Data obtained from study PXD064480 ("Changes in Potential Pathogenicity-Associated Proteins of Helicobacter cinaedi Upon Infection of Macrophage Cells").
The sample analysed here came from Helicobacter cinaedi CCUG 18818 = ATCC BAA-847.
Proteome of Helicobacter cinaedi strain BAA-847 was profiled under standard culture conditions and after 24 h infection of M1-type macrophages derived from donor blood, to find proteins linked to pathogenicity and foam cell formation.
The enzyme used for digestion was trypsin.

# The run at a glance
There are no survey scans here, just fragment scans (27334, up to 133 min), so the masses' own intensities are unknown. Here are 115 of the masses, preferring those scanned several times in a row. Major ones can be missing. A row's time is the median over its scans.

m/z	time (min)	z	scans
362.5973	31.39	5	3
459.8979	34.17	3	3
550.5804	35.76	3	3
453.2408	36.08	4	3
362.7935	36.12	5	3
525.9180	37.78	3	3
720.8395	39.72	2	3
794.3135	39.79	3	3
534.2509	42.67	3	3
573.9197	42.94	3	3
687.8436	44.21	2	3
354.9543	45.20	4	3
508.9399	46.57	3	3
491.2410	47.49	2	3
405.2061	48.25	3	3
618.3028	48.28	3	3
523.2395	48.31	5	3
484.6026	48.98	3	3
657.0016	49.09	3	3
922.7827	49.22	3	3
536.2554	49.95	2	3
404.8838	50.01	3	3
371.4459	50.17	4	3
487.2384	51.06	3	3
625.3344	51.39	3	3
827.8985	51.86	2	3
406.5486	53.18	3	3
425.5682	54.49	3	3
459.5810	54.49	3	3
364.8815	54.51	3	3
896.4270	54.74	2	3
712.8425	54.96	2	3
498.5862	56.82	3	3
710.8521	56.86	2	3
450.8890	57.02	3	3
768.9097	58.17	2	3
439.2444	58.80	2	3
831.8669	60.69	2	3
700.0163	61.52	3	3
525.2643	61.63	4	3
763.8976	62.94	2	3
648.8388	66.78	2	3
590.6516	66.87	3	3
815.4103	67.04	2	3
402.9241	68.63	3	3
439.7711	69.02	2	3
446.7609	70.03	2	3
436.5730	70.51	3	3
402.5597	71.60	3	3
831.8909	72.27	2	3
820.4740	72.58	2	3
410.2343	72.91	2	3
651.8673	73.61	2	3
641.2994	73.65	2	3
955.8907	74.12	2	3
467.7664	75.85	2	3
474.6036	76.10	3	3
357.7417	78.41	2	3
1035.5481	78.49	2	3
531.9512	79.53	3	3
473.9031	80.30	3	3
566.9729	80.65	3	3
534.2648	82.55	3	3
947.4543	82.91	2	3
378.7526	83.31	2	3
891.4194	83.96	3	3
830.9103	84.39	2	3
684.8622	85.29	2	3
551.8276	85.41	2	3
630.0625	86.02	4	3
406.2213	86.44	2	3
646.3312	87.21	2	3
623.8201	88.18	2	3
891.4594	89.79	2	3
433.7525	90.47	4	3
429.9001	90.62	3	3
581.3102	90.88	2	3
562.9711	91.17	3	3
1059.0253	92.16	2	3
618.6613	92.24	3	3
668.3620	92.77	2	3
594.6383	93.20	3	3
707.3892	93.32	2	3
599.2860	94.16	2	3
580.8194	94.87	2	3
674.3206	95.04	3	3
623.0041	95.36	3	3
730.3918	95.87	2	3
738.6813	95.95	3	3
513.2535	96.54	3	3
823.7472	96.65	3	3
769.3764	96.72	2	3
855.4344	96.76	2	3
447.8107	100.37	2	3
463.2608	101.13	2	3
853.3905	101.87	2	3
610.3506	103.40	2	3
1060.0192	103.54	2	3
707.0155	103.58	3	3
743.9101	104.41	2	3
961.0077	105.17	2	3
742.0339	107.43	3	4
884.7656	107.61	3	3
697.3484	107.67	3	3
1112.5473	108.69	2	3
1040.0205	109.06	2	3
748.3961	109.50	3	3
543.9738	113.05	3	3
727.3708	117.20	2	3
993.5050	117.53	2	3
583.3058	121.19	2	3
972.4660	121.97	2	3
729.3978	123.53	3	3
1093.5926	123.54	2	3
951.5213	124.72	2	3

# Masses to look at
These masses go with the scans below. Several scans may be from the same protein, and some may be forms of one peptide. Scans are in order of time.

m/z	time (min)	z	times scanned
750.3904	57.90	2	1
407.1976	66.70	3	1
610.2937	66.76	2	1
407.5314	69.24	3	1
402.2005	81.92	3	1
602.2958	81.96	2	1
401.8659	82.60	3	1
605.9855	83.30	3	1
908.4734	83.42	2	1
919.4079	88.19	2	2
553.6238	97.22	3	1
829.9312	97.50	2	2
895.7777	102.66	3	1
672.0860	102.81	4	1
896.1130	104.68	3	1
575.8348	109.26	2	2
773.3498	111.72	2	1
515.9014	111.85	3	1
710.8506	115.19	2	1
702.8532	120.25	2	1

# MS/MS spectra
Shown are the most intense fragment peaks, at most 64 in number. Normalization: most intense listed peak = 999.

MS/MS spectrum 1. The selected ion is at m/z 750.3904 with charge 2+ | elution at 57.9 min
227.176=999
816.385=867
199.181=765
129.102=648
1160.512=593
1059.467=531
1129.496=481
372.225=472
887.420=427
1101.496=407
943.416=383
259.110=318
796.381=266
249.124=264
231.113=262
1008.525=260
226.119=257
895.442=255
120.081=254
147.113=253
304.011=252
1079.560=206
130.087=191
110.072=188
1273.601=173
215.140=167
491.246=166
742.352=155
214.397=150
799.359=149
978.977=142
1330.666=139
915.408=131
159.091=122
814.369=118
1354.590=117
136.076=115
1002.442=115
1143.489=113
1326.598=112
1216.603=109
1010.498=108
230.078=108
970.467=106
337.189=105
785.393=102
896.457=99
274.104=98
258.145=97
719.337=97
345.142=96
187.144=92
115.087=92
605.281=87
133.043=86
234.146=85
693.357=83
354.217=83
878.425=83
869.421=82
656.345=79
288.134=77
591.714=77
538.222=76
Peptide call: LLITGDAPNNGAESK [secure]
Fragment ions:
- y1-H2O, 129.102
- y1-NH3, 130.087
- y1, 147.113
- int(IT-CO), 187.144
- a2, 199.181
- int(IT), 215.140
- b2, 227.176
- y2, 234.146
- int(TGD), 274.104
- int(TGDA), 345.142
- y5, 491.246
- y6, 605.281
- y7, 719.337
- y8-NH3, 799.359
- y8, 816.385
- y9-H2O, 869.421
- y9, 887.420
- y10, 1002.442
- y11, 1059.467
- y12-NH3, 1143.489
- y12, 1160.512
- y13, 1273.601

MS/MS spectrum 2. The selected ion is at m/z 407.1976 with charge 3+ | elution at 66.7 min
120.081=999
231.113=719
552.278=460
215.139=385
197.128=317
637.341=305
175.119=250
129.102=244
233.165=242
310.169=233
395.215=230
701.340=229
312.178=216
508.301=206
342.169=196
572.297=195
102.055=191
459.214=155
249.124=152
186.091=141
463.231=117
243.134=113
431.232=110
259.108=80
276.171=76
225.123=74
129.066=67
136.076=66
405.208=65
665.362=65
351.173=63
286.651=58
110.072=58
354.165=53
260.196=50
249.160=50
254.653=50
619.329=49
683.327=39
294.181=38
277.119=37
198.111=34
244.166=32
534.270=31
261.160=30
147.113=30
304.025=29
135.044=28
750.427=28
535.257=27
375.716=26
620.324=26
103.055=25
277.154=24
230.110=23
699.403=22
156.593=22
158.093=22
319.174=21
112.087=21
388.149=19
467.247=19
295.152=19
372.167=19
Peptide call: EFEIELM[+15.9949]HR [secure]
Fragment ions:
- a1, 102.055
- Imm-H, 110.072
- Imm-R-NH3, 112.087
- Imm-F, 120.081
- y2++, 156.593
- y1-NH3, 158.093
- y1, 175.119
- y3-CH4SO++, 198.111
- y3++, 230.110
- a2, 249.124
- y4-CH4SO++, 254.653
- b2-H2O, 259.108
- b2, 277.119
- y4++, 286.651
- y2-NH3, 295.152
- y2, 312.178
- y5-CH4SO++, 319.174
- y5-H2O++, 342.169
- y5++, 351.173
- b3-H2O, 388.149
- y3-CH4SO, 395.215
- y3, 459.214
- y7-H2O++, 463.231
- y4-CH4SO, 508.301
- y4, 572.297
- y5-CH4SO, 637.341
- y5-H2O, 683.327
- y5, 701.340
- y6-CH4SO, 750.427

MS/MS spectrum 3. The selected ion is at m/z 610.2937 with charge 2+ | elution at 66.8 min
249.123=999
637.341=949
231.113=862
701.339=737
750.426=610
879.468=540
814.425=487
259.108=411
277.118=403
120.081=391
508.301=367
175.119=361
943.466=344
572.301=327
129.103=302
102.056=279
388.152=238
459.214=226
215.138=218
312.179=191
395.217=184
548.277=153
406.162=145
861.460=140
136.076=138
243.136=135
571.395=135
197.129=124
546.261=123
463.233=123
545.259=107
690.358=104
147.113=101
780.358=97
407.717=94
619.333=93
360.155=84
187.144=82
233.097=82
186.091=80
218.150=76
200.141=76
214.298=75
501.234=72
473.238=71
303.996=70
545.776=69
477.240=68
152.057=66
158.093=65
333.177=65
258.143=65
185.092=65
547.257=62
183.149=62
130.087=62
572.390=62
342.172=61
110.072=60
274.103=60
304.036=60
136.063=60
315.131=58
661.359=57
The same neutral mass as scan 2, at another charge and at about the same time. Recurring here: that scan's b2, y1, y2, y3, y4 and y5.
Peptide call: EFEIELM[+15.9949]HR [secure]
Fragment ions:
- a1, 102.056
- Imm-H, 110.072
- Imm-F, 120.081
- y1-NH3, 158.093
- y1, 175.119
- int(EI-CO), 215.138
- int(EI), 243.136
- a2, 249.123
- b2-H2O, 259.108
- b2, 277.118
- y2, 312.179
- y5-H2O++, 342.172
- b3-H2O, 388.152
- y3-CH4SO, 395.217
- b3, 406.162
- y6++, 407.717
- y3, 459.214
- y7-H2O++, 463.233
- b4-H2O, 501.234
- y4-CH4SO, 508.301
- y8++, 545.776
- y4, 572.301
- y5-CH4SO, 637.341
- y5, 701.339
- y6-CH4SO, 750.426
- y6, 814.425
- y7-CH4SO, 879.468
- y7, 943.466

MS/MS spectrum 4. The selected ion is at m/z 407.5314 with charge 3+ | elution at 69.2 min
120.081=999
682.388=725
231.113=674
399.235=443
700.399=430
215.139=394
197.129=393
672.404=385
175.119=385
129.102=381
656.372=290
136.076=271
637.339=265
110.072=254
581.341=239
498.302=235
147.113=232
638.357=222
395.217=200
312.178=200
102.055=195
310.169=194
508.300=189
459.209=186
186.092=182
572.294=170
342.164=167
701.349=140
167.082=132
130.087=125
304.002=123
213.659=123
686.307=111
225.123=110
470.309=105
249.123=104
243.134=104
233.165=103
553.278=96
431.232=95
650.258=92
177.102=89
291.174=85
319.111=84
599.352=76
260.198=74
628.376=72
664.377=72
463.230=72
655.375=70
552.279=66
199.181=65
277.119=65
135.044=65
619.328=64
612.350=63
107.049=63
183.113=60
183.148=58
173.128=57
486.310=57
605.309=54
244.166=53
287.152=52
Peptide call: EFEIELM[+15.9949]HR as its M+1 isotope [favoured]
Fragment ions:
- a1, 102.055
- Imm-H, 110.072
- Imm-F, 120.081
- y1, 175.119
- a2, 249.123
- b2, 277.119
- y2, 312.178
- y5-H2O++, 342.164
- y3-CH4SO, 395.217
- y3, 459.209
- y7-H2O++, 463.230
- y4-CH4SO, 508.300
- y4, 572.294
- y5-CH4SO, 637.339
- y5, 701.349

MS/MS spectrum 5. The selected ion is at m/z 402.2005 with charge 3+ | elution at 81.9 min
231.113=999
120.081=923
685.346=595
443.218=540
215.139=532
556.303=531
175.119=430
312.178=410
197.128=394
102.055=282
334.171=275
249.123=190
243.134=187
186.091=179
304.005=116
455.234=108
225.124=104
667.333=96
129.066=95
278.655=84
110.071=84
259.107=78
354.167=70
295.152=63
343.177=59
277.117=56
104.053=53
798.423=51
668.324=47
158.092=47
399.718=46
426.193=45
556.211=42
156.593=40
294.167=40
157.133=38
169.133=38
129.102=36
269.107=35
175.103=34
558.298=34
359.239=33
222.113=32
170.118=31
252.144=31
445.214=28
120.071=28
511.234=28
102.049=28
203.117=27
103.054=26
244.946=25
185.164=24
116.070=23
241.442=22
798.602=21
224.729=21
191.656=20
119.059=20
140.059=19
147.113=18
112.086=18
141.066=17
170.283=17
Peptide call: EFEIELMHR as its M+1 isotope [secure]
Fragment ions:
- a1, 102.055
- Imm-M, 104.053
- Imm-H, 110.071
- Imm-R-NH3, 112.086
- Imm-F, 120.081
- y2++, 156.593
- y1-NH3, 158.092
- y1, 175.119
- int(EI-CO), 215.139
- y3++, 222.113
- int(EI-H2O), 225.124
- int(EI), 243.134
- a2, 249.123
- b2-H2O, 259.107
- int(MH), 269.107
- b2, 277.117
- y4++, 278.655
- y2-H2O, 294.167
- y2-NH3, 295.152
- y2, 312.178
- y5-H2O++, 334.171
- y5++, 343.177
- y6++, 399.718
- y3-NH3, 426.193
- y3, 443.218
- y7-H2O++, 455.234
- int(ELMH), 511.234
- y4, 556.303
- y5-H2O, 667.333
- y5-NH3, 668.324
- y5, 685.346
- y6, 798.423

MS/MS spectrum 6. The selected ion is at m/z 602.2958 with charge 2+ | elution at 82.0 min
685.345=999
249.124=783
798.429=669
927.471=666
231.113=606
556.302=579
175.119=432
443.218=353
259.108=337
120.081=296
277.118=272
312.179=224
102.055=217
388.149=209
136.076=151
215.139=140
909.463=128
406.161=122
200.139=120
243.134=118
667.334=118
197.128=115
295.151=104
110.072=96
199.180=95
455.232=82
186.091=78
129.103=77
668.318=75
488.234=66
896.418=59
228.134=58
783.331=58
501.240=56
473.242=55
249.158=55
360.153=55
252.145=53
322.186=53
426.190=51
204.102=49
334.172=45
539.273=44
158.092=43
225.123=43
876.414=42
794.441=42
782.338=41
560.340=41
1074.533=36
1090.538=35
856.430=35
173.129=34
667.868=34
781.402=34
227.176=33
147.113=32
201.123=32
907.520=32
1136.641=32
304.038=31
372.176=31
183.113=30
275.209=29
Against scan 2, the neutral mass is about 15.99 Da lighter. Shared peaks include that scan's b2, y1 and y2. Shifted by that mass: that scan's y3 to 443.218, y4 to 556.302, y5 to 685.345.
Peptide call: EFEIELMHR [secure]
Fragment ions:
- a1, 102.055
- Imm-H, 110.072
- Imm-F, 120.081
- y1-NH3, 158.092
- y1, 175.119
- int(EI-CO), 215.139
- int(EI-H2O), 225.123
- int(EI), 243.134
- a2, 249.124
- b2-H2O, 259.108
- b2, 277.118
- y2-NH3, 295.151
- y2, 312.179
- y5-H2O++, 334.172
- int(EIE), 372.176
- b3-H2O, 388.149
- b3, 406.161
- y3-NH3, 426.190
- y3, 443.218
- y7-H2O++, 455.232
- b4-H2O, 501.240
- y4-NH3, 539.273
- y4, 556.302
- y5-H2O, 667.334
- y5-NH3, 668.318
- y5, 685.345
- y6-NH3, 781.402
- y6, 798.429
- y7-H2O, 909.463
- y7, 927.471
- y8, 1074.533

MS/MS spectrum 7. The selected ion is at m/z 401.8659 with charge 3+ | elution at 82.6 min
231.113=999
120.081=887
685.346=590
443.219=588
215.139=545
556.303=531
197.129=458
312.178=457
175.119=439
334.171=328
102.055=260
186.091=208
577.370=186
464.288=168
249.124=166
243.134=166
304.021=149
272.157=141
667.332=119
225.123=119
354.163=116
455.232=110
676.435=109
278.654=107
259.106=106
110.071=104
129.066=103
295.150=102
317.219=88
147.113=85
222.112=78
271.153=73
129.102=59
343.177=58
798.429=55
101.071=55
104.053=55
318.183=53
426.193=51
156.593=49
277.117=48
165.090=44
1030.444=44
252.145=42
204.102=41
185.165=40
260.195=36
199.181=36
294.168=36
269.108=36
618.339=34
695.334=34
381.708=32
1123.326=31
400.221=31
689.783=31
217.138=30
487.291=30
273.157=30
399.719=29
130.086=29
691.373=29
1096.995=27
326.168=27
Same neutral mass as scan 6, at another charge. Shared peaks include scan 6's b2, y1, y2, y3, y4, y5 and y6.
Peptide call: EFEIELMHR [secure]
Fragment ions:
- a1, 102.055
- Imm-M, 104.053
- Imm-H, 110.071
- Imm-F, 120.081
- y2++, 156.593
- y1, 175.119
- int(EI-CO), 215.139
- y3++, 222.112
- int(EI-H2O), 225.123
- int(EI), 243.134
- a2, 249.124
- b2-H2O, 259.106
- int(MH), 269.108
- b2, 277.117
- y4++, 278.654
- y2-H2O, 294.168
- y2-NH3, 295.150
- y2, 312.178
- y5-H2O++, 334.171
- y5++, 343.177
- y6++, 399.719
- y3-NH3, 426.193
- y3, 443.219
- y7-H2O++, 455.232
- y4, 556.303
- y5-H2O, 667.332
- y5, 685.346
- y6, 798.429

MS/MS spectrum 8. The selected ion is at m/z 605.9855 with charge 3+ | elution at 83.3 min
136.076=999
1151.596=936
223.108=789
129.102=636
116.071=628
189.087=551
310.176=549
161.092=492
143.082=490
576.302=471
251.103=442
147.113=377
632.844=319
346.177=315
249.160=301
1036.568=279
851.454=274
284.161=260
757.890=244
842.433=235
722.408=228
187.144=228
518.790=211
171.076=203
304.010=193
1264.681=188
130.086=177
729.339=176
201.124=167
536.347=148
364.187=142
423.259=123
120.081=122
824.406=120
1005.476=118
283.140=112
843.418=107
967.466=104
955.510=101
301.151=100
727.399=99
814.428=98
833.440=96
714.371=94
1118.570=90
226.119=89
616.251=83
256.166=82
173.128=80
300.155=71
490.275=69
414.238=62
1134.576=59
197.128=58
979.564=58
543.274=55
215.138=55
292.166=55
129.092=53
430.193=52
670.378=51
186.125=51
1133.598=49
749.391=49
Peptide call: STISYIN[+0.9840]GKEGELLYK [secure]
Fragment ions:
- y1-H2O, 129.102
- y1-NH3, 130.086
- Imm-Y, 136.076
- y1, 147.113
- a2, 161.092
- b2-H2O, 171.076
- int(IS-CO), 173.128
- int(GK), 186.125
- int(TI-CO), 187.144
- b2, 189.087
- int(TI-H2O), 197.128
- int(IS), 201.124
- int(TI), 215.138
- int(SY-CO), 223.108
- int(SY), 251.103
- b3-H2O, 284.161
- y2-H2O, 292.166
- int(GEL), 300.155
- int(N[+0.9840]GK), 301.151
- y2, 310.176
- int(ISY-H2O), 346.177
- int(ISY), 364.187
- int(IN[+0.9840]GK), 414.238
- y3, 423.259
- int(N[+0.9840]GKE), 430.193
- y8++, 490.275
- y9++, 518.790
- y4, 536.347
- y10++, 576.302
- y11++, 632.844
- y12++, 714.371
- y6, 722.408
- y13++, 757.890
- y14++, 814.428
- y7-H2O, 833.440
- y7, 851.454
- y9, 1036.568
- y10-H2O, 1133.598
- y10-NH3, 1134.576
- y10, 1151.596
- y11, 1264.681

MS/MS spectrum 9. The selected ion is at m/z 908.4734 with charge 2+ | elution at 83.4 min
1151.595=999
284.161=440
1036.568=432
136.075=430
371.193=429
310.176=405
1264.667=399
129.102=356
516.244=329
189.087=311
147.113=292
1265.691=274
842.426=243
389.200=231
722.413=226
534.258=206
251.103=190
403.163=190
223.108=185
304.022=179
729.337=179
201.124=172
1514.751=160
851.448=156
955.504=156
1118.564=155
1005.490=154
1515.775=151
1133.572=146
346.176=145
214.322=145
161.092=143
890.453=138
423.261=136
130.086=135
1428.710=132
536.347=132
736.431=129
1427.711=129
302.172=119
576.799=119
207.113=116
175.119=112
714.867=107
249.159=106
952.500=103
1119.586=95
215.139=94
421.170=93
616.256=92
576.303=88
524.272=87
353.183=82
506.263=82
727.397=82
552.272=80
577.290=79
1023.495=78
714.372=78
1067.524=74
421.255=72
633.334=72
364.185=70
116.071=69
Same neutral mass as scan 8, at another charge and at about the same time. The peaks in common include that scan's y4, y6, y7, y9, y10, y10++, y11 and y12++.
Peptide call: STISYIN[+0.9840]GKEGELLYK [secure]
Fragment ions:
- y1-H2O, 129.102
- y1-NH3, 130.086
- Imm-Y, 136.075
- y1, 147.113
- a2, 161.092
- b2, 189.087
- int(IS), 201.124
- int(TI), 215.139
- int(SY-CO), 223.108
- int(SY), 251.103
- b3-H2O, 284.161
- b3, 302.172
- y2, 310.176
- int(ISY-H2O), 346.176
- int(ISY), 364.185
- b4-H2O, 371.193
- b4, 389.200
- y3, 423.261
- a5, 524.272
- b5-H2O, 534.258
- y4, 536.347
- b5, 552.272
- y10++, 576.303
- y12++, 714.372
- y12++ 13C, 714.867
- y6, 722.413
- y7, 851.448
- y9, 1036.568
- y10-H2O, 1133.572
- y10, 1151.595
- y11, 1264.667
- y13, 1514.751

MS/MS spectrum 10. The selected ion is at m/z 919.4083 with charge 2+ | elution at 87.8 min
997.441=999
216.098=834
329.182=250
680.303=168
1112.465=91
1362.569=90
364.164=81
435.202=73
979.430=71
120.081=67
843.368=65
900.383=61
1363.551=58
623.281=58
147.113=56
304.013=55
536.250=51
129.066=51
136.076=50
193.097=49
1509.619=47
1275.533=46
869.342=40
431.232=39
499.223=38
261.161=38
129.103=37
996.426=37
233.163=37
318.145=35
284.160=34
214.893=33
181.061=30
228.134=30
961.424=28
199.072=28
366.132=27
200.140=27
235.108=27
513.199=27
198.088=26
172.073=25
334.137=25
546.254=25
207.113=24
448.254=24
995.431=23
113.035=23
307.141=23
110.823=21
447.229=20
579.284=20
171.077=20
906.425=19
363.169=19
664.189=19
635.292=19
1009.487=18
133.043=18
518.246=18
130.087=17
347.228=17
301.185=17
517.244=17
Peptide call: TNIFSYDPGYGSTAGC[+57.0215]K [secure]
Fragment ions:
- Imm-F, 120.081
- int(AG), 129.066
- y1-H2O, 129.103
- y1-NH3, 130.087
- Imm-C(cam), 133.043
- Imm-Y, 136.076
- y1, 147.113
- b2-H2O, 198.088
- b2-NH3, 199.072
- int(NI-CO), 200.140
- int(FS-CO), 207.113
- b2, 216.098
- int(NI), 228.134
- int(IF-CO), 233.163
- int(FS), 235.108
- int(IF), 261.161
- a3, 301.185
- y2, 307.141
- int(PGY), 318.145
- b3, 329.182
- y3, 364.164
- int(SYD), 366.132
- y4, 435.202
- y10++, 499.223
- int(FSYD), 513.199
- y5, 536.250
- b5-NH3, 546.254
- y6, 623.281
- y7, 680.303
- y8, 843.368
- y9, 900.383
- y10-H2O, 979.430
- y10, 997.441
- y11, 1112.465
- y12, 1275.533
- y13, 1362.569
- y14, 1509.619

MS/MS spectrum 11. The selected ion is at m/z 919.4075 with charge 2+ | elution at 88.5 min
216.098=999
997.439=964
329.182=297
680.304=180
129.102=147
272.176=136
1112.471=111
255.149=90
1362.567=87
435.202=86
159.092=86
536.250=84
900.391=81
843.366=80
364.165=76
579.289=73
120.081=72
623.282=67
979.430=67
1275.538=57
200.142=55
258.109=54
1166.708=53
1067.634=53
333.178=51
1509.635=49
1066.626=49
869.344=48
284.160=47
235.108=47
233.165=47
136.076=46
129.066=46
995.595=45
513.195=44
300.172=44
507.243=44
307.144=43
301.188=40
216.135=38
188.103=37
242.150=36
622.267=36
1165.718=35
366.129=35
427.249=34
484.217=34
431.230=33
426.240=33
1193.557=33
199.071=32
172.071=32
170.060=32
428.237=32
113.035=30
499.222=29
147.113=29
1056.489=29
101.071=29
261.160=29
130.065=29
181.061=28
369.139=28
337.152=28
Same precursor as scan 10. Recurring here: scan 10's y8, y9, y10, y10++, y11, y12, y13 and y14.
Peptide call: TNIFSYDPGYGSTAGC[+57.0215]K [secure]
Fragment ions:
- int(AG-CO), 101.071
- Imm-F, 120.081
- int(AG), 129.066
- y1-H2O, 129.102
- Imm-Y, 136.076
- y1, 147.113
- a2, 188.103
- b2-NH3, 199.071
- b2, 216.098
- int(IF-CO), 233.165
- int(FS), 235.108
- int(IF), 261.160
- a3, 301.188
- y2, 307.144
- b3, 329.182
- y3, 364.165
- int(SYD), 366.129
- y4, 435.202
- y10++, 499.222
- int(FSYD), 513.195
- y5, 536.250
- y6, 623.282
- y7, 680.304
- y8, 843.366
- y9, 900.391
- y10-H2O, 979.430
- y10, 997.439
- y11, 1112.471
- y12, 1275.538
- y13, 1362.567
- y14, 1509.635
Probable co-eluting peptide: WLQEQGVSVESLAHHSAYIDSSKGE (3+), giving b2 300.172, y3 333.178, y5 507.243, y6 622.267, y10 1056.489

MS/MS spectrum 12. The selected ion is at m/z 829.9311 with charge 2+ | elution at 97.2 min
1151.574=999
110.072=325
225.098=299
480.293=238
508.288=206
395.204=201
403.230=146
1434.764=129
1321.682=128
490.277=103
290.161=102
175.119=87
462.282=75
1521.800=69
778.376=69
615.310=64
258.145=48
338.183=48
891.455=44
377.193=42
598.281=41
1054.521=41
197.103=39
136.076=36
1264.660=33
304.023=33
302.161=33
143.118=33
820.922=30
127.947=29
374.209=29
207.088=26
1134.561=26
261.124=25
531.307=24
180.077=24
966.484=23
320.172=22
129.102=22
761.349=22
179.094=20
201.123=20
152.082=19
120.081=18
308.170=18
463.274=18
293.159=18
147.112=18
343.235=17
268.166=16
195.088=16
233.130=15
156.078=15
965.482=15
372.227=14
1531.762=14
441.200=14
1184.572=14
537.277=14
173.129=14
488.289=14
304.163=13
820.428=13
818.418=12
Peptide call: HSLGIPYIYPDVER [secure]
Fragment ions:
- Imm-H, 110.072
- Imm-Y, 136.076
- int(SL-CO), 173.129
- y1, 175.119
- a2, 197.103
- int(SL), 201.123
- b2-H2O, 207.088
- b2, 225.098
- int(PY-CO), 233.130
- int(SLG), 258.145
- int(PY), 261.124
- int(GIP), 268.166
- y2, 304.163
- b3-H2O, 320.172
- b3, 338.183
- int(IPY), 374.209
- b4-H2O, 377.193
- b4, 395.204
- y3, 403.230
- int(PDVE), 441.200
- a5, 480.293
- b5-H2O, 490.277
- b5, 508.288
- y5-NH3, 598.281
- y5, 615.310
- y6-NH3, 761.349
- y6, 778.376
- prec-H2O++, 820.922
- y7, 891.455
- y8, 1054.521
- y9, 1151.574
- y10, 1264.660
- y11, 1321.682
- y12, 1434.764
- y13, 1521.800

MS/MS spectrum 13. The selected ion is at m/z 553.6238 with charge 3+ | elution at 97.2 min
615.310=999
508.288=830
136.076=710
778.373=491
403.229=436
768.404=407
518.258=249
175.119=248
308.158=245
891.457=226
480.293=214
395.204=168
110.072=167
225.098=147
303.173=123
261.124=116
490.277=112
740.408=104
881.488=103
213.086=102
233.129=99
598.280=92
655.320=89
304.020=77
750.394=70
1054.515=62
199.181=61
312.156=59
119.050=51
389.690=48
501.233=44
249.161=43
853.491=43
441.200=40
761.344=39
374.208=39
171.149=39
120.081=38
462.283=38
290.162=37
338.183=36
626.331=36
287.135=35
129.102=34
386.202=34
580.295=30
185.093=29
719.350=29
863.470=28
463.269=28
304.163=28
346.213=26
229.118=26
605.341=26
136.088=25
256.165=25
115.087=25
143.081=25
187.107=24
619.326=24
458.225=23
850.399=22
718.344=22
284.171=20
Same neutral mass as scan 12, in a different charge state and at about the same time. Shared peaks include that scan's b5, y1, y2, y3, y5, y6, y7 and y8.
Peptide call: HSLGIPYIYPDVER [secure]
Fragment ions:
- Imm-H, 110.072
- Imm-Y, 136.076
- y1, 175.119
- int(PD-CO), 185.093
- int(PD), 213.086
- b2, 225.098
- int(VE), 229.118
- int(PY-CO), 233.129
- int(PY), 261.124
- y2-NH3, 287.135
- b6++, 303.173
- y2, 304.163
- y5++, 308.158
- int(PDV), 312.156
- b3, 338.183
- int(IPY), 374.208
- y3-NH3, 386.202
- y6++, 389.690
- b4, 395.204
- y3, 403.229
- int(PDVE), 441.200
- a5, 480.293
- b5-H2O, 490.277
- y4-NH3, 501.233
- b5, 508.288
- y4, 518.258
- y5-NH3, 598.280
- b6, 605.341
- y5, 615.310
- a7, 740.408
- b7-H2O, 750.394
- y6-NH3, 761.344
- b7, 768.404
- y6, 778.373
- a8, 853.491
- b8-H2O, 863.470
- b8, 881.488
- y7, 891.457
- y8, 1054.515

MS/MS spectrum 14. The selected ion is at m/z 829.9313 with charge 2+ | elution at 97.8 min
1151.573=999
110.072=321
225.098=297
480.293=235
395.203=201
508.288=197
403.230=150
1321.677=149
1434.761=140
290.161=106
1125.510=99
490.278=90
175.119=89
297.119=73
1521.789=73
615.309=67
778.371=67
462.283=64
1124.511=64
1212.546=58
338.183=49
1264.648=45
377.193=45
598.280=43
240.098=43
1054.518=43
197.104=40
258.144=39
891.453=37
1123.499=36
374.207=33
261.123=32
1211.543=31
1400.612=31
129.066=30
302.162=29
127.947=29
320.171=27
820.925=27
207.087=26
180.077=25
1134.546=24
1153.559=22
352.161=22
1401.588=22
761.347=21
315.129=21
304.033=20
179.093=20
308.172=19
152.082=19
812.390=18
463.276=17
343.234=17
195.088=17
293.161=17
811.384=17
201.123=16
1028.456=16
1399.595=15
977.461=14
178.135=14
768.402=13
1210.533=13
Same precursor as scan 12. Recurring here: scan 12's y6, y7, y8, y9, y10, y11, y12 and y13.
Peptide call: HSLGIPYIYPDVER [secure]
Fragment ions:
- Imm-H, 110.072
- y1, 175.119
- a2, 197.104
- int(SL), 201.123
- b2-H2O, 207.087
- b2, 225.098
- int(SLG), 258.144
- int(PY), 261.123
- b3-H2O, 320.171
- b3, 338.183
- int(IPY), 374.207
- b4-H2O, 377.193
- b4, 395.203
- y3, 403.230
- a5, 480.293
- b5-H2O, 490.278
- b5, 508.288
- y5-NH3, 598.280
- y5, 615.309
- y6-NH3, 761.347
- b7, 768.402
- y6, 778.371
- prec-H2O++, 820.925
- y7, 891.453
- y8, 1054.518
- y9-NH3, 1134.546
- y9, 1151.573
- y10, 1264.648
- y11, 1321.677
- y12, 1434.761
- y13, 1521.789

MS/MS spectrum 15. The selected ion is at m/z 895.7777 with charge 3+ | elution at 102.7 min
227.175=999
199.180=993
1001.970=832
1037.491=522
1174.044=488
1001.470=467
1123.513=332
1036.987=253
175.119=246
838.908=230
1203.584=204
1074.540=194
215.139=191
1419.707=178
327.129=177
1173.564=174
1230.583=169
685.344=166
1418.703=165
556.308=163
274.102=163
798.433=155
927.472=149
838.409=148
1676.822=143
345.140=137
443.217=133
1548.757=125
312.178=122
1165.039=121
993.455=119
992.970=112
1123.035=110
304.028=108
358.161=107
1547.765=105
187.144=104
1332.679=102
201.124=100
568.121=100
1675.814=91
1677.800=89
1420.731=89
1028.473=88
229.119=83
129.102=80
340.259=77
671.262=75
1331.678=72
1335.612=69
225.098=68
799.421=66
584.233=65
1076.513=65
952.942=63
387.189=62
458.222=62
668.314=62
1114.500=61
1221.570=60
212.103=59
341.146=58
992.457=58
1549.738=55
Against scan 6, this peptide measures about 1481.73 Da heavier. The peaks in common include that scan's y1, y2, y3, y4, y5, y6, y7 and y8.
Peptide call: LLITGDAPNN[+0.9840]GAESKEFEIELMHR [probable]; alternatively LLITGDAPN[+0.9840]NGAESKEFEIELMHR [outside chance]
The peaks do not settle the modification site.
Fragment ions (top candidate):
- y1, 175.119
- int(IT-CO), 187.144
- a2, 199.180
- int(PN), 212.103
- int(IT), 215.139
- b2, 227.175
- int(TGD), 274.102
- y2, 312.178
- int(PNN[+0.9840]), 327.129
- b3, 340.259
- int(GDAP), 341.146
- int(TGDA), 345.140
- int(ITGD), 387.189
- y3, 443.217
- y4, 556.308
- int(PNN[+0.9840]GAE), 584.233
- y5-NH3, 668.314
- y5, 685.344
- y6, 798.433
- y14++, 838.409
- y14++ 13C, 838.908
- y7, 927.472
- y16++, 952.942
- y17-H2O++, 992.457
- y17++, 1001.470
- y17++ 13C, 1001.970
- y18-NH3++, 1028.473
- y18++, 1036.987
- y18++ 13C, 1037.491
- y8, 1074.540
- y20-NH3++, 1114.500
- y9, 1203.584
- y22-NH3++, 1221.570
- y10, 1331.678
- y10 13C, 1332.679
- y11, 1418.703
- y11 13C, 1419.707
- y12, 1547.765
- y12 13C, 1548.757
- y14, 1675.814
- y14 13C, 1676.822

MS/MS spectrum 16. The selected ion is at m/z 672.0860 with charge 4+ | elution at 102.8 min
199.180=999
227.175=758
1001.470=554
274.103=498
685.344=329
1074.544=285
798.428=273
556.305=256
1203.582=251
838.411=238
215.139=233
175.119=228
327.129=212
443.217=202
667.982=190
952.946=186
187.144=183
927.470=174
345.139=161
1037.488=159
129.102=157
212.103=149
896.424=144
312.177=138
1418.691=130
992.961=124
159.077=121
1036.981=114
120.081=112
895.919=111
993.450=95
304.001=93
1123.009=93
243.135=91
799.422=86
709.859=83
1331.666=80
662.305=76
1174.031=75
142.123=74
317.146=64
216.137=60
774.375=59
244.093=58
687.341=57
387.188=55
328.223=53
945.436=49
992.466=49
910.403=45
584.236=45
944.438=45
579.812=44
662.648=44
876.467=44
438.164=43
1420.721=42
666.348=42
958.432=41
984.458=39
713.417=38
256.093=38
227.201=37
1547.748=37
The same neutral mass as scan 15, in a different charge state and at about the same time. Shared peaks include that scan's y9, y10, y11, y12, y14++, y16++, y17++ and y18++.
Peptide call: LLITGDAPNN[+0.9840]GAESKEFEIELMHR [secure]
Fragment ions:
- Imm-F, 120.081
- int(TG), 159.077
- y1, 175.119
- int(IT-CO), 187.144
- a2, 199.180
- int(PN), 212.103
- int(IT), 215.139
- b2, 227.175
- int(EI), 243.135
- int(GDA), 244.093
- int(TGD-H2O), 256.093
- int(TGD), 274.103
- y2, 312.177
- int(PNN[+0.9840]), 327.129
- int(LIT), 328.223
- int(TGDA), 345.139
- int(ITGD), 387.188
- y3, 443.217
- y4, 556.305
- y10++, 666.348
- y17+++, 667.982
- y5, 685.344
- y11++, 709.859
- y12++, 774.375
- y6, 798.428
- y14++, 838.411
- y15++, 895.919
- y15++ 13C, 896.424
- y7, 927.470
- b18++, 944.438
- y16++, 952.946
- b19-NH3++, 992.466
- y17-NH3++, 992.961
- y17++, 1001.470
- y18++, 1036.981
- y18++ 13C, 1037.488
- y8, 1074.544
- y20++, 1123.009
- y9, 1203.582
- y10, 1331.666
- y11, 1418.691
- y12, 1547.748

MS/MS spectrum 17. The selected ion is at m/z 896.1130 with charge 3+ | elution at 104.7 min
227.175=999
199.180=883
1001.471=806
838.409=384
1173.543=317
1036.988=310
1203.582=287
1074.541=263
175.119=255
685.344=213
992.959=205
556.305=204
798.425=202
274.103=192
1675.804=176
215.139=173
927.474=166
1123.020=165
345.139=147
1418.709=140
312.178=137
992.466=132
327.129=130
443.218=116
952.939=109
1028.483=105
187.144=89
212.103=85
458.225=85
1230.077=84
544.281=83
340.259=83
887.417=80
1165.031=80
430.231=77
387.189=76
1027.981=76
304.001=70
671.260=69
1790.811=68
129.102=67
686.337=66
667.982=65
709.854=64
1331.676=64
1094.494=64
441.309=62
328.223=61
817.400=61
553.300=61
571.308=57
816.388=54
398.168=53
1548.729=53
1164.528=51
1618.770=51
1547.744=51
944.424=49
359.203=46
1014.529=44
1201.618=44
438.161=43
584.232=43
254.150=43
Peptide call: LLITGDAPNN[+0.9840]GAESKEFEIELMHR as its M+1 isotope [probable]
Fragment ions:
- y1, 175.119
- int(IT-CO), 187.144
- a2, 199.180
- int(PN), 212.103
- int(IT), 215.139
- b2, 227.175
- int(TGD), 274.103
- y2, 312.178
- int(PNN[+0.9840]), 327.129
- int(LIT), 328.223
- b3, 340.259
- int(TGDA), 345.139
- int(ITGD), 387.189
- int(DAPN), 398.168
- b4, 441.309
- y3, 443.218
- y4, 556.305
- int(PNN[+0.9840]GAE), 584.232
- y5, 685.344
- y11++, 709.854
- y6, 798.425
- y14++, 838.409
- y15-NH3++, 887.417
- y7, 927.474
- y16-NH3++, 944.424
- y16++, 952.939
- y17-NH3++, 992.959
- y17++, 1001.471
- y18-H2O++, 1027.981
- y18-NH3++, 1028.483
- y18++, 1036.988
- y8, 1074.541
- y19++, 1094.494
- y20++, 1123.020
- y21-H2O++, 1164.528
- y21-NH3++, 1165.031
- y21++, 1173.543
- y9, 1203.582
- y22++, 1230.077
- y10, 1331.676
- y11, 1418.709
- y12, 1547.744
- y14, 1675.804

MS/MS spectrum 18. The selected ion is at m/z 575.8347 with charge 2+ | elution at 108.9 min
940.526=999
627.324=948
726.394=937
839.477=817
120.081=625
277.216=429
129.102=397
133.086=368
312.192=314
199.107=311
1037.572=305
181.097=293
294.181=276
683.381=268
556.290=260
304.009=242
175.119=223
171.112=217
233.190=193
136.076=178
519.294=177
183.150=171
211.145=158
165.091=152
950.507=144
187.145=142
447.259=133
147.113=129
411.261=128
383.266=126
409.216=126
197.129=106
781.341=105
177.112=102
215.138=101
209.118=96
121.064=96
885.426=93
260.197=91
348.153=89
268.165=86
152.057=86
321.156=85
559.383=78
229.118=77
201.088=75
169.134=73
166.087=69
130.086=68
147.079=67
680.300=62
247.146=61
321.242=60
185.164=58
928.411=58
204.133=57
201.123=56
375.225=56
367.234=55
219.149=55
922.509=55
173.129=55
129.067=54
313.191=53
Peptide call: IPTLVAFAYR [secure]
Fragment ions:
- Imm-F, 120.081
- Imm-Y, 136.076
- int(VA), 171.112
- y1, 175.119
- int(PT-H2O), 181.097
- a2, 183.150
- int(TL-CO), 187.145
- int(TL-H2O), 197.129
- int(PT), 199.107
- b2, 211.145
- int(TL), 215.138
- b3-H2O, 294.181
- b3, 312.192
- y2-NH3, 321.156
- y3, 409.216
- int(PTLV), 411.261
- y9++, 519.294
- y4, 556.290
- y5, 627.324
- y6, 726.394
- y7, 839.477
- y8-H2O, 922.509
- y8, 940.526
- y9, 1037.572

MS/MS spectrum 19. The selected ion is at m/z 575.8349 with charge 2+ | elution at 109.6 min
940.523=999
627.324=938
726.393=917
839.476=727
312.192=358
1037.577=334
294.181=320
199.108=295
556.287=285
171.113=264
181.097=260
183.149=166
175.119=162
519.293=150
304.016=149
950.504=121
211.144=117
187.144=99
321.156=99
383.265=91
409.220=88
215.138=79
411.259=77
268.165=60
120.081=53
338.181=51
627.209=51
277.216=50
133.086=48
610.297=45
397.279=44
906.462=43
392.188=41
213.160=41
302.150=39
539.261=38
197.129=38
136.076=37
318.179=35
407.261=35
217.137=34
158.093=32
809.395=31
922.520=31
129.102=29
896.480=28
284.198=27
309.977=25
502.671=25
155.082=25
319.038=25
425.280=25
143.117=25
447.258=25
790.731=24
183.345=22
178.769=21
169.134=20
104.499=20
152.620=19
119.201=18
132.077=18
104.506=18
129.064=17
Same precursor as scan 18. Shared peaks include that scan's y3, y4, y5, y6, y7, y8, y9 and y9++.
Peptide call: IPTLVAFAYR [secure]
Fragment ions:
- Imm-F, 120.081
- Imm-Y, 136.076
- int(VA-CO), 143.117
- y1-NH3, 158.093
- int(VA), 171.113
- y1, 175.119
- int(PT-H2O), 181.097
- a2, 183.149
- int(TL-CO), 187.144
- int(TL-H2O), 197.129
- int(PT), 199.108
- b2, 211.144
- int(LV), 213.160
- int(TL), 215.138
- a3, 284.198
- b3-H2O, 294.181
- b3, 312.192
- int(VAF), 318.179
- y2-NH3, 321.156
- y2, 338.181
- y3-NH3, 392.188
- a4, 397.279
- b4-H2O, 407.261
- y3, 409.220
- int(PTLV), 411.259
- b4, 425.280
- y9++, 519.293
- y4-NH3, 539.261
- y4, 556.287
- y5-NH3, 610.297
- y5, 627.324
- y6, 726.393
- y7, 839.476
- y8-H2O, 922.520
- y8, 940.523
- y9, 1037.577

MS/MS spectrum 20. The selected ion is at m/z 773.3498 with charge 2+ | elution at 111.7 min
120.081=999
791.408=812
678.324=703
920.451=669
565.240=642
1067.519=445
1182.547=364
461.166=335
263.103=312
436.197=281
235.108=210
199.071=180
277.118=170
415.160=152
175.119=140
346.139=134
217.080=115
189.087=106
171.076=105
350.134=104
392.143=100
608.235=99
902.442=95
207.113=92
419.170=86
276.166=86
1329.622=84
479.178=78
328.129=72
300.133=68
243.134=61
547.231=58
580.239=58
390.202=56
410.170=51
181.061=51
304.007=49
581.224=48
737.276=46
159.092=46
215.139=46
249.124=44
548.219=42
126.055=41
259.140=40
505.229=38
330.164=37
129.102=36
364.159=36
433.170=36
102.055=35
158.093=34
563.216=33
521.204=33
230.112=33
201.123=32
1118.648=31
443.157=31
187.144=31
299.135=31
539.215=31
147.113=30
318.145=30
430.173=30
Peptide call: ESFDFELIEC[+57.0215]TR [secure]
Fragment ions:
- a1, 102.055
- Imm-F, 120.081
- y1-NH3, 158.093
- y1, 175.119
- a2, 189.087
- b2-H2O, 199.071
- int(SF-CO), 207.113
- int(EL-CO), 215.139
- b2, 217.080
- int(SF), 235.108
- int(EL), 243.134
- int(FE-CO), 249.124
- y2-NH3, 259.140
- int(FD), 263.103
- y2, 276.166
- int(FE), 277.118
- b3-H2O, 346.139
- int(SFD), 350.134
- int(FEL), 390.202
- int(DFE), 392.143
- int(FDF), 410.170
- y3-NH3, 419.170
- y3, 436.197
- b4-H2O, 461.166
- b4, 479.178
- int(DFEL), 505.229
- int(FDFE), 539.215
- y4-H2O, 547.231
- y4-NH3, 548.219
- y4, 565.240
- b5-H2O, 608.235
- y5, 678.324
- b6-H2O, 737.276
- y6, 791.408
- y7-H2O, 902.442
- y7, 920.451
- y8, 1067.519
- y9, 1182.547
- y10, 1329.622

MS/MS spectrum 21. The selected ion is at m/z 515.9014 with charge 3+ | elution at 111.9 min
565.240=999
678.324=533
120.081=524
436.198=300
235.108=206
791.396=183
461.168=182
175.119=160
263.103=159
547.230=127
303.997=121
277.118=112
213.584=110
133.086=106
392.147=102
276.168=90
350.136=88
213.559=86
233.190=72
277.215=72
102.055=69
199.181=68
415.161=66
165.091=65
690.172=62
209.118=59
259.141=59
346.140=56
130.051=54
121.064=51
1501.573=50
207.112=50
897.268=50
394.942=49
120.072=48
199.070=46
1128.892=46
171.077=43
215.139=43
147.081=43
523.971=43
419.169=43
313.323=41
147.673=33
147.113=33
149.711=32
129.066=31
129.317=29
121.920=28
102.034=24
The same neutral mass as scan 20, at another charge and at about the same time. Recurring here: that scan's y1, y2, y3, y4 and y5.
Peptide call: ESFDFELIEC[+57.0215]TR [secure]
Fragment ions:
- a1, 102.055
- Imm-F, 120.081
- y1, 175.119
- b2-H2O, 199.070
- int(SF-CO), 207.112
- int(SF), 235.108
- y2-NH3, 259.141
- int(FD), 263.103
- y2, 276.168
- int(FE), 277.118
- b3-H2O, 346.140
- int(SFD), 350.136
- int(DFE), 392.147
- y3-NH3, 419.169
- y3, 436.198
- b4-H2O, 461.168
- y4-H2O, 547.230
- y4, 565.240
- y5, 678.324

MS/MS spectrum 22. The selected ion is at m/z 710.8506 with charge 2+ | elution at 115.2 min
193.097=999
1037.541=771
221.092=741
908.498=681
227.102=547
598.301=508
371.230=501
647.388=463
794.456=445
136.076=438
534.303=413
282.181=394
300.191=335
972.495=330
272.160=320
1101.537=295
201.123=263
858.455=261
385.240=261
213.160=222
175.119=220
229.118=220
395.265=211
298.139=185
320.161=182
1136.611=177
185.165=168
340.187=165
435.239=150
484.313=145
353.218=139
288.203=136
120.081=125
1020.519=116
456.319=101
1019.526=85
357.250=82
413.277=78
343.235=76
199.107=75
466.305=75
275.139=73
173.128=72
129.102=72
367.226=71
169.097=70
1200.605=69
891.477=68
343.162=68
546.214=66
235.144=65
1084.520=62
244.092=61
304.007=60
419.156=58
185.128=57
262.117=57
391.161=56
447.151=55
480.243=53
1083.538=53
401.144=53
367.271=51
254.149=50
Peptide call: GYVENFLYM[+15.9949]LR [secure]
Fragment ions:
- Imm-F, 120.081
- Imm-Y, 136.076
- y1, 175.119
- a2, 193.097
- b2, 221.092
- y2, 288.203
- b3, 320.161
- int(VEN), 343.162
- int(ENF), 391.161
- y3, 435.239
- y4-CH4SO, 534.303
- b5-NH3, 546.214
- y4, 598.301
- y5-CH4SO, 647.388
- y6-CH4SO, 794.456
- y6, 858.455
- y7-CH4SO, 908.498
- y7, 972.495
- y8-CH4SO, 1037.541
- y8-H2O, 1083.538
- y8-NH3, 1084.520
- y8, 1101.537
- y9-CH4SO, 1136.611
- y9, 1200.605

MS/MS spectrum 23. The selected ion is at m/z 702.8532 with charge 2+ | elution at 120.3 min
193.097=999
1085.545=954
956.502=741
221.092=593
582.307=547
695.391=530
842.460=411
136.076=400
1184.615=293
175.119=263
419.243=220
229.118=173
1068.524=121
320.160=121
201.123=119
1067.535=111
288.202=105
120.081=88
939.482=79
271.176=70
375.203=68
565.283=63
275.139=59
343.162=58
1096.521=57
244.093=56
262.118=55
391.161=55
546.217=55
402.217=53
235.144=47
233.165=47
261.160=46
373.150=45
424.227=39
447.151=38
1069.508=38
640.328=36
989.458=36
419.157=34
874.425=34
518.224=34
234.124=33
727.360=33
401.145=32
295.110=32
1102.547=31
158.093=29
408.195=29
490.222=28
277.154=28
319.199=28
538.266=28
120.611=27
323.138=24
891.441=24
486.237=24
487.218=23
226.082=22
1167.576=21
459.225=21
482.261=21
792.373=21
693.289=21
Relative to scan 22, the neutral mass is about 15.99 Da lighter. Recurring here: scan 22's b2, b3, y1 and y2. Shifted by that mass: that scan's y3 to 419.243, y4 to 582.307, y6 to 842.460, y7 to 956.502, y8 to 1085.545.
Peptide call: GYVENFLYMLR [secure]
Fragment ions:
- Imm-F, 120.081
- Imm-Y, 136.076
- y1-NH3, 158.093
- y1, 175.119
- a2, 193.097
- int(VE-CO), 201.123
- b2, 221.092
- int(EN-H2O), 226.082
- int(VE), 229.118
- int(FL-CO), 233.165
- int(NF-CO), 234.124
- int(EN), 244.093
- int(FL), 261.160
- int(NF), 262.118
- y2-NH3, 271.176
- int(LY), 277.154
- y2, 288.202
- int(YM), 295.110
- b3, 320.160
- int(VEN), 343.162
- int(ENF-H2O), 373.150
- int(NFL), 375.203
- int(ENF), 391.161
- y3-NH3, 402.217
- int(LYM), 408.195
- y3, 419.243
- int(NFLY), 538.266
- b5-NH3, 546.217
- y4-NH3, 565.283
- y4, 582.307
- b6-NH3, 693.289
- y5, 695.391
- y6, 842.460
- y7-NH3, 939.482
- y7, 956.502
- y8-H2O, 1067.535
- y8-NH3, 1068.524
- y8, 1085.545
- y9-NH3, 1167.576
- y9, 1184.615

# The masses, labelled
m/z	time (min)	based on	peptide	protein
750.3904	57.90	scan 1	LLITGDAPNNGAESK	gltA
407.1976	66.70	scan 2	EFEIELM[+15.9949]HR	gltA
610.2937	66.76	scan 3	EFEIELM[+15.9949]HR	gltA
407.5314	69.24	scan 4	EFEIELM[+15.9949]HR as its M+1 isotope (uncertain)	gltA, if the peptide is right
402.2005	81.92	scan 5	EFEIELMHR as its M+1 isotope	gltA
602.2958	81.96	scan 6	EFEIELMHR	gltA
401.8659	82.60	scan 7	EFEIELMHR	gltA
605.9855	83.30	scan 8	STISYIN[+0.9840]GKEGELLYK	gltA
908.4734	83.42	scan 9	STISYIN[+0.9840]GKEGELLYK	gltA
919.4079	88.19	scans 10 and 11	TNIFSYDPGYGSTAGC[+57.0215]K	gltA
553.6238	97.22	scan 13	HSLGIPYIYPDVER	gltA
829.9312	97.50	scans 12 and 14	HSLGIPYIYPDVER	gltA
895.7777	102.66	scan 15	LLITGDAPNN[+0.9840]GAESKEFEIELMHR (site uncertain)	gltA
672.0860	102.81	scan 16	LLITGDAPNN[+0.9840]GAESKEFEIELMHR	gltA
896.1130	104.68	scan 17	LLITGDAPNN[+0.9840]GAESKEFEIELMHR as its M+1 isotope	gltA
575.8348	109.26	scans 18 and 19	IPTLVAFAYR	gltA
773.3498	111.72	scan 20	ESFDFELIEC[+57.0215]TR	gltA
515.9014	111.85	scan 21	ESFDFELIEC[+57.0215]TR	gltA
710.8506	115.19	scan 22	GYVENFLYM[+15.9949]LR	gltA
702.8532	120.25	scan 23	GYVENFLYMLR	gltA

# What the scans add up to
- Scans 1, 2, 3, 5, 6, 7, 8, 9, 10, 11, 12, 13, 14, 15, 16, 17, 18, 19, 20, 21, 22 and 23: 9 peptides of Citrate synthase (gltA, A0AAI8ML63). These scans cover residues 13-24, 38-70, 89-112 and 170-204 of its 427 residues. Scan 4 may belong here too.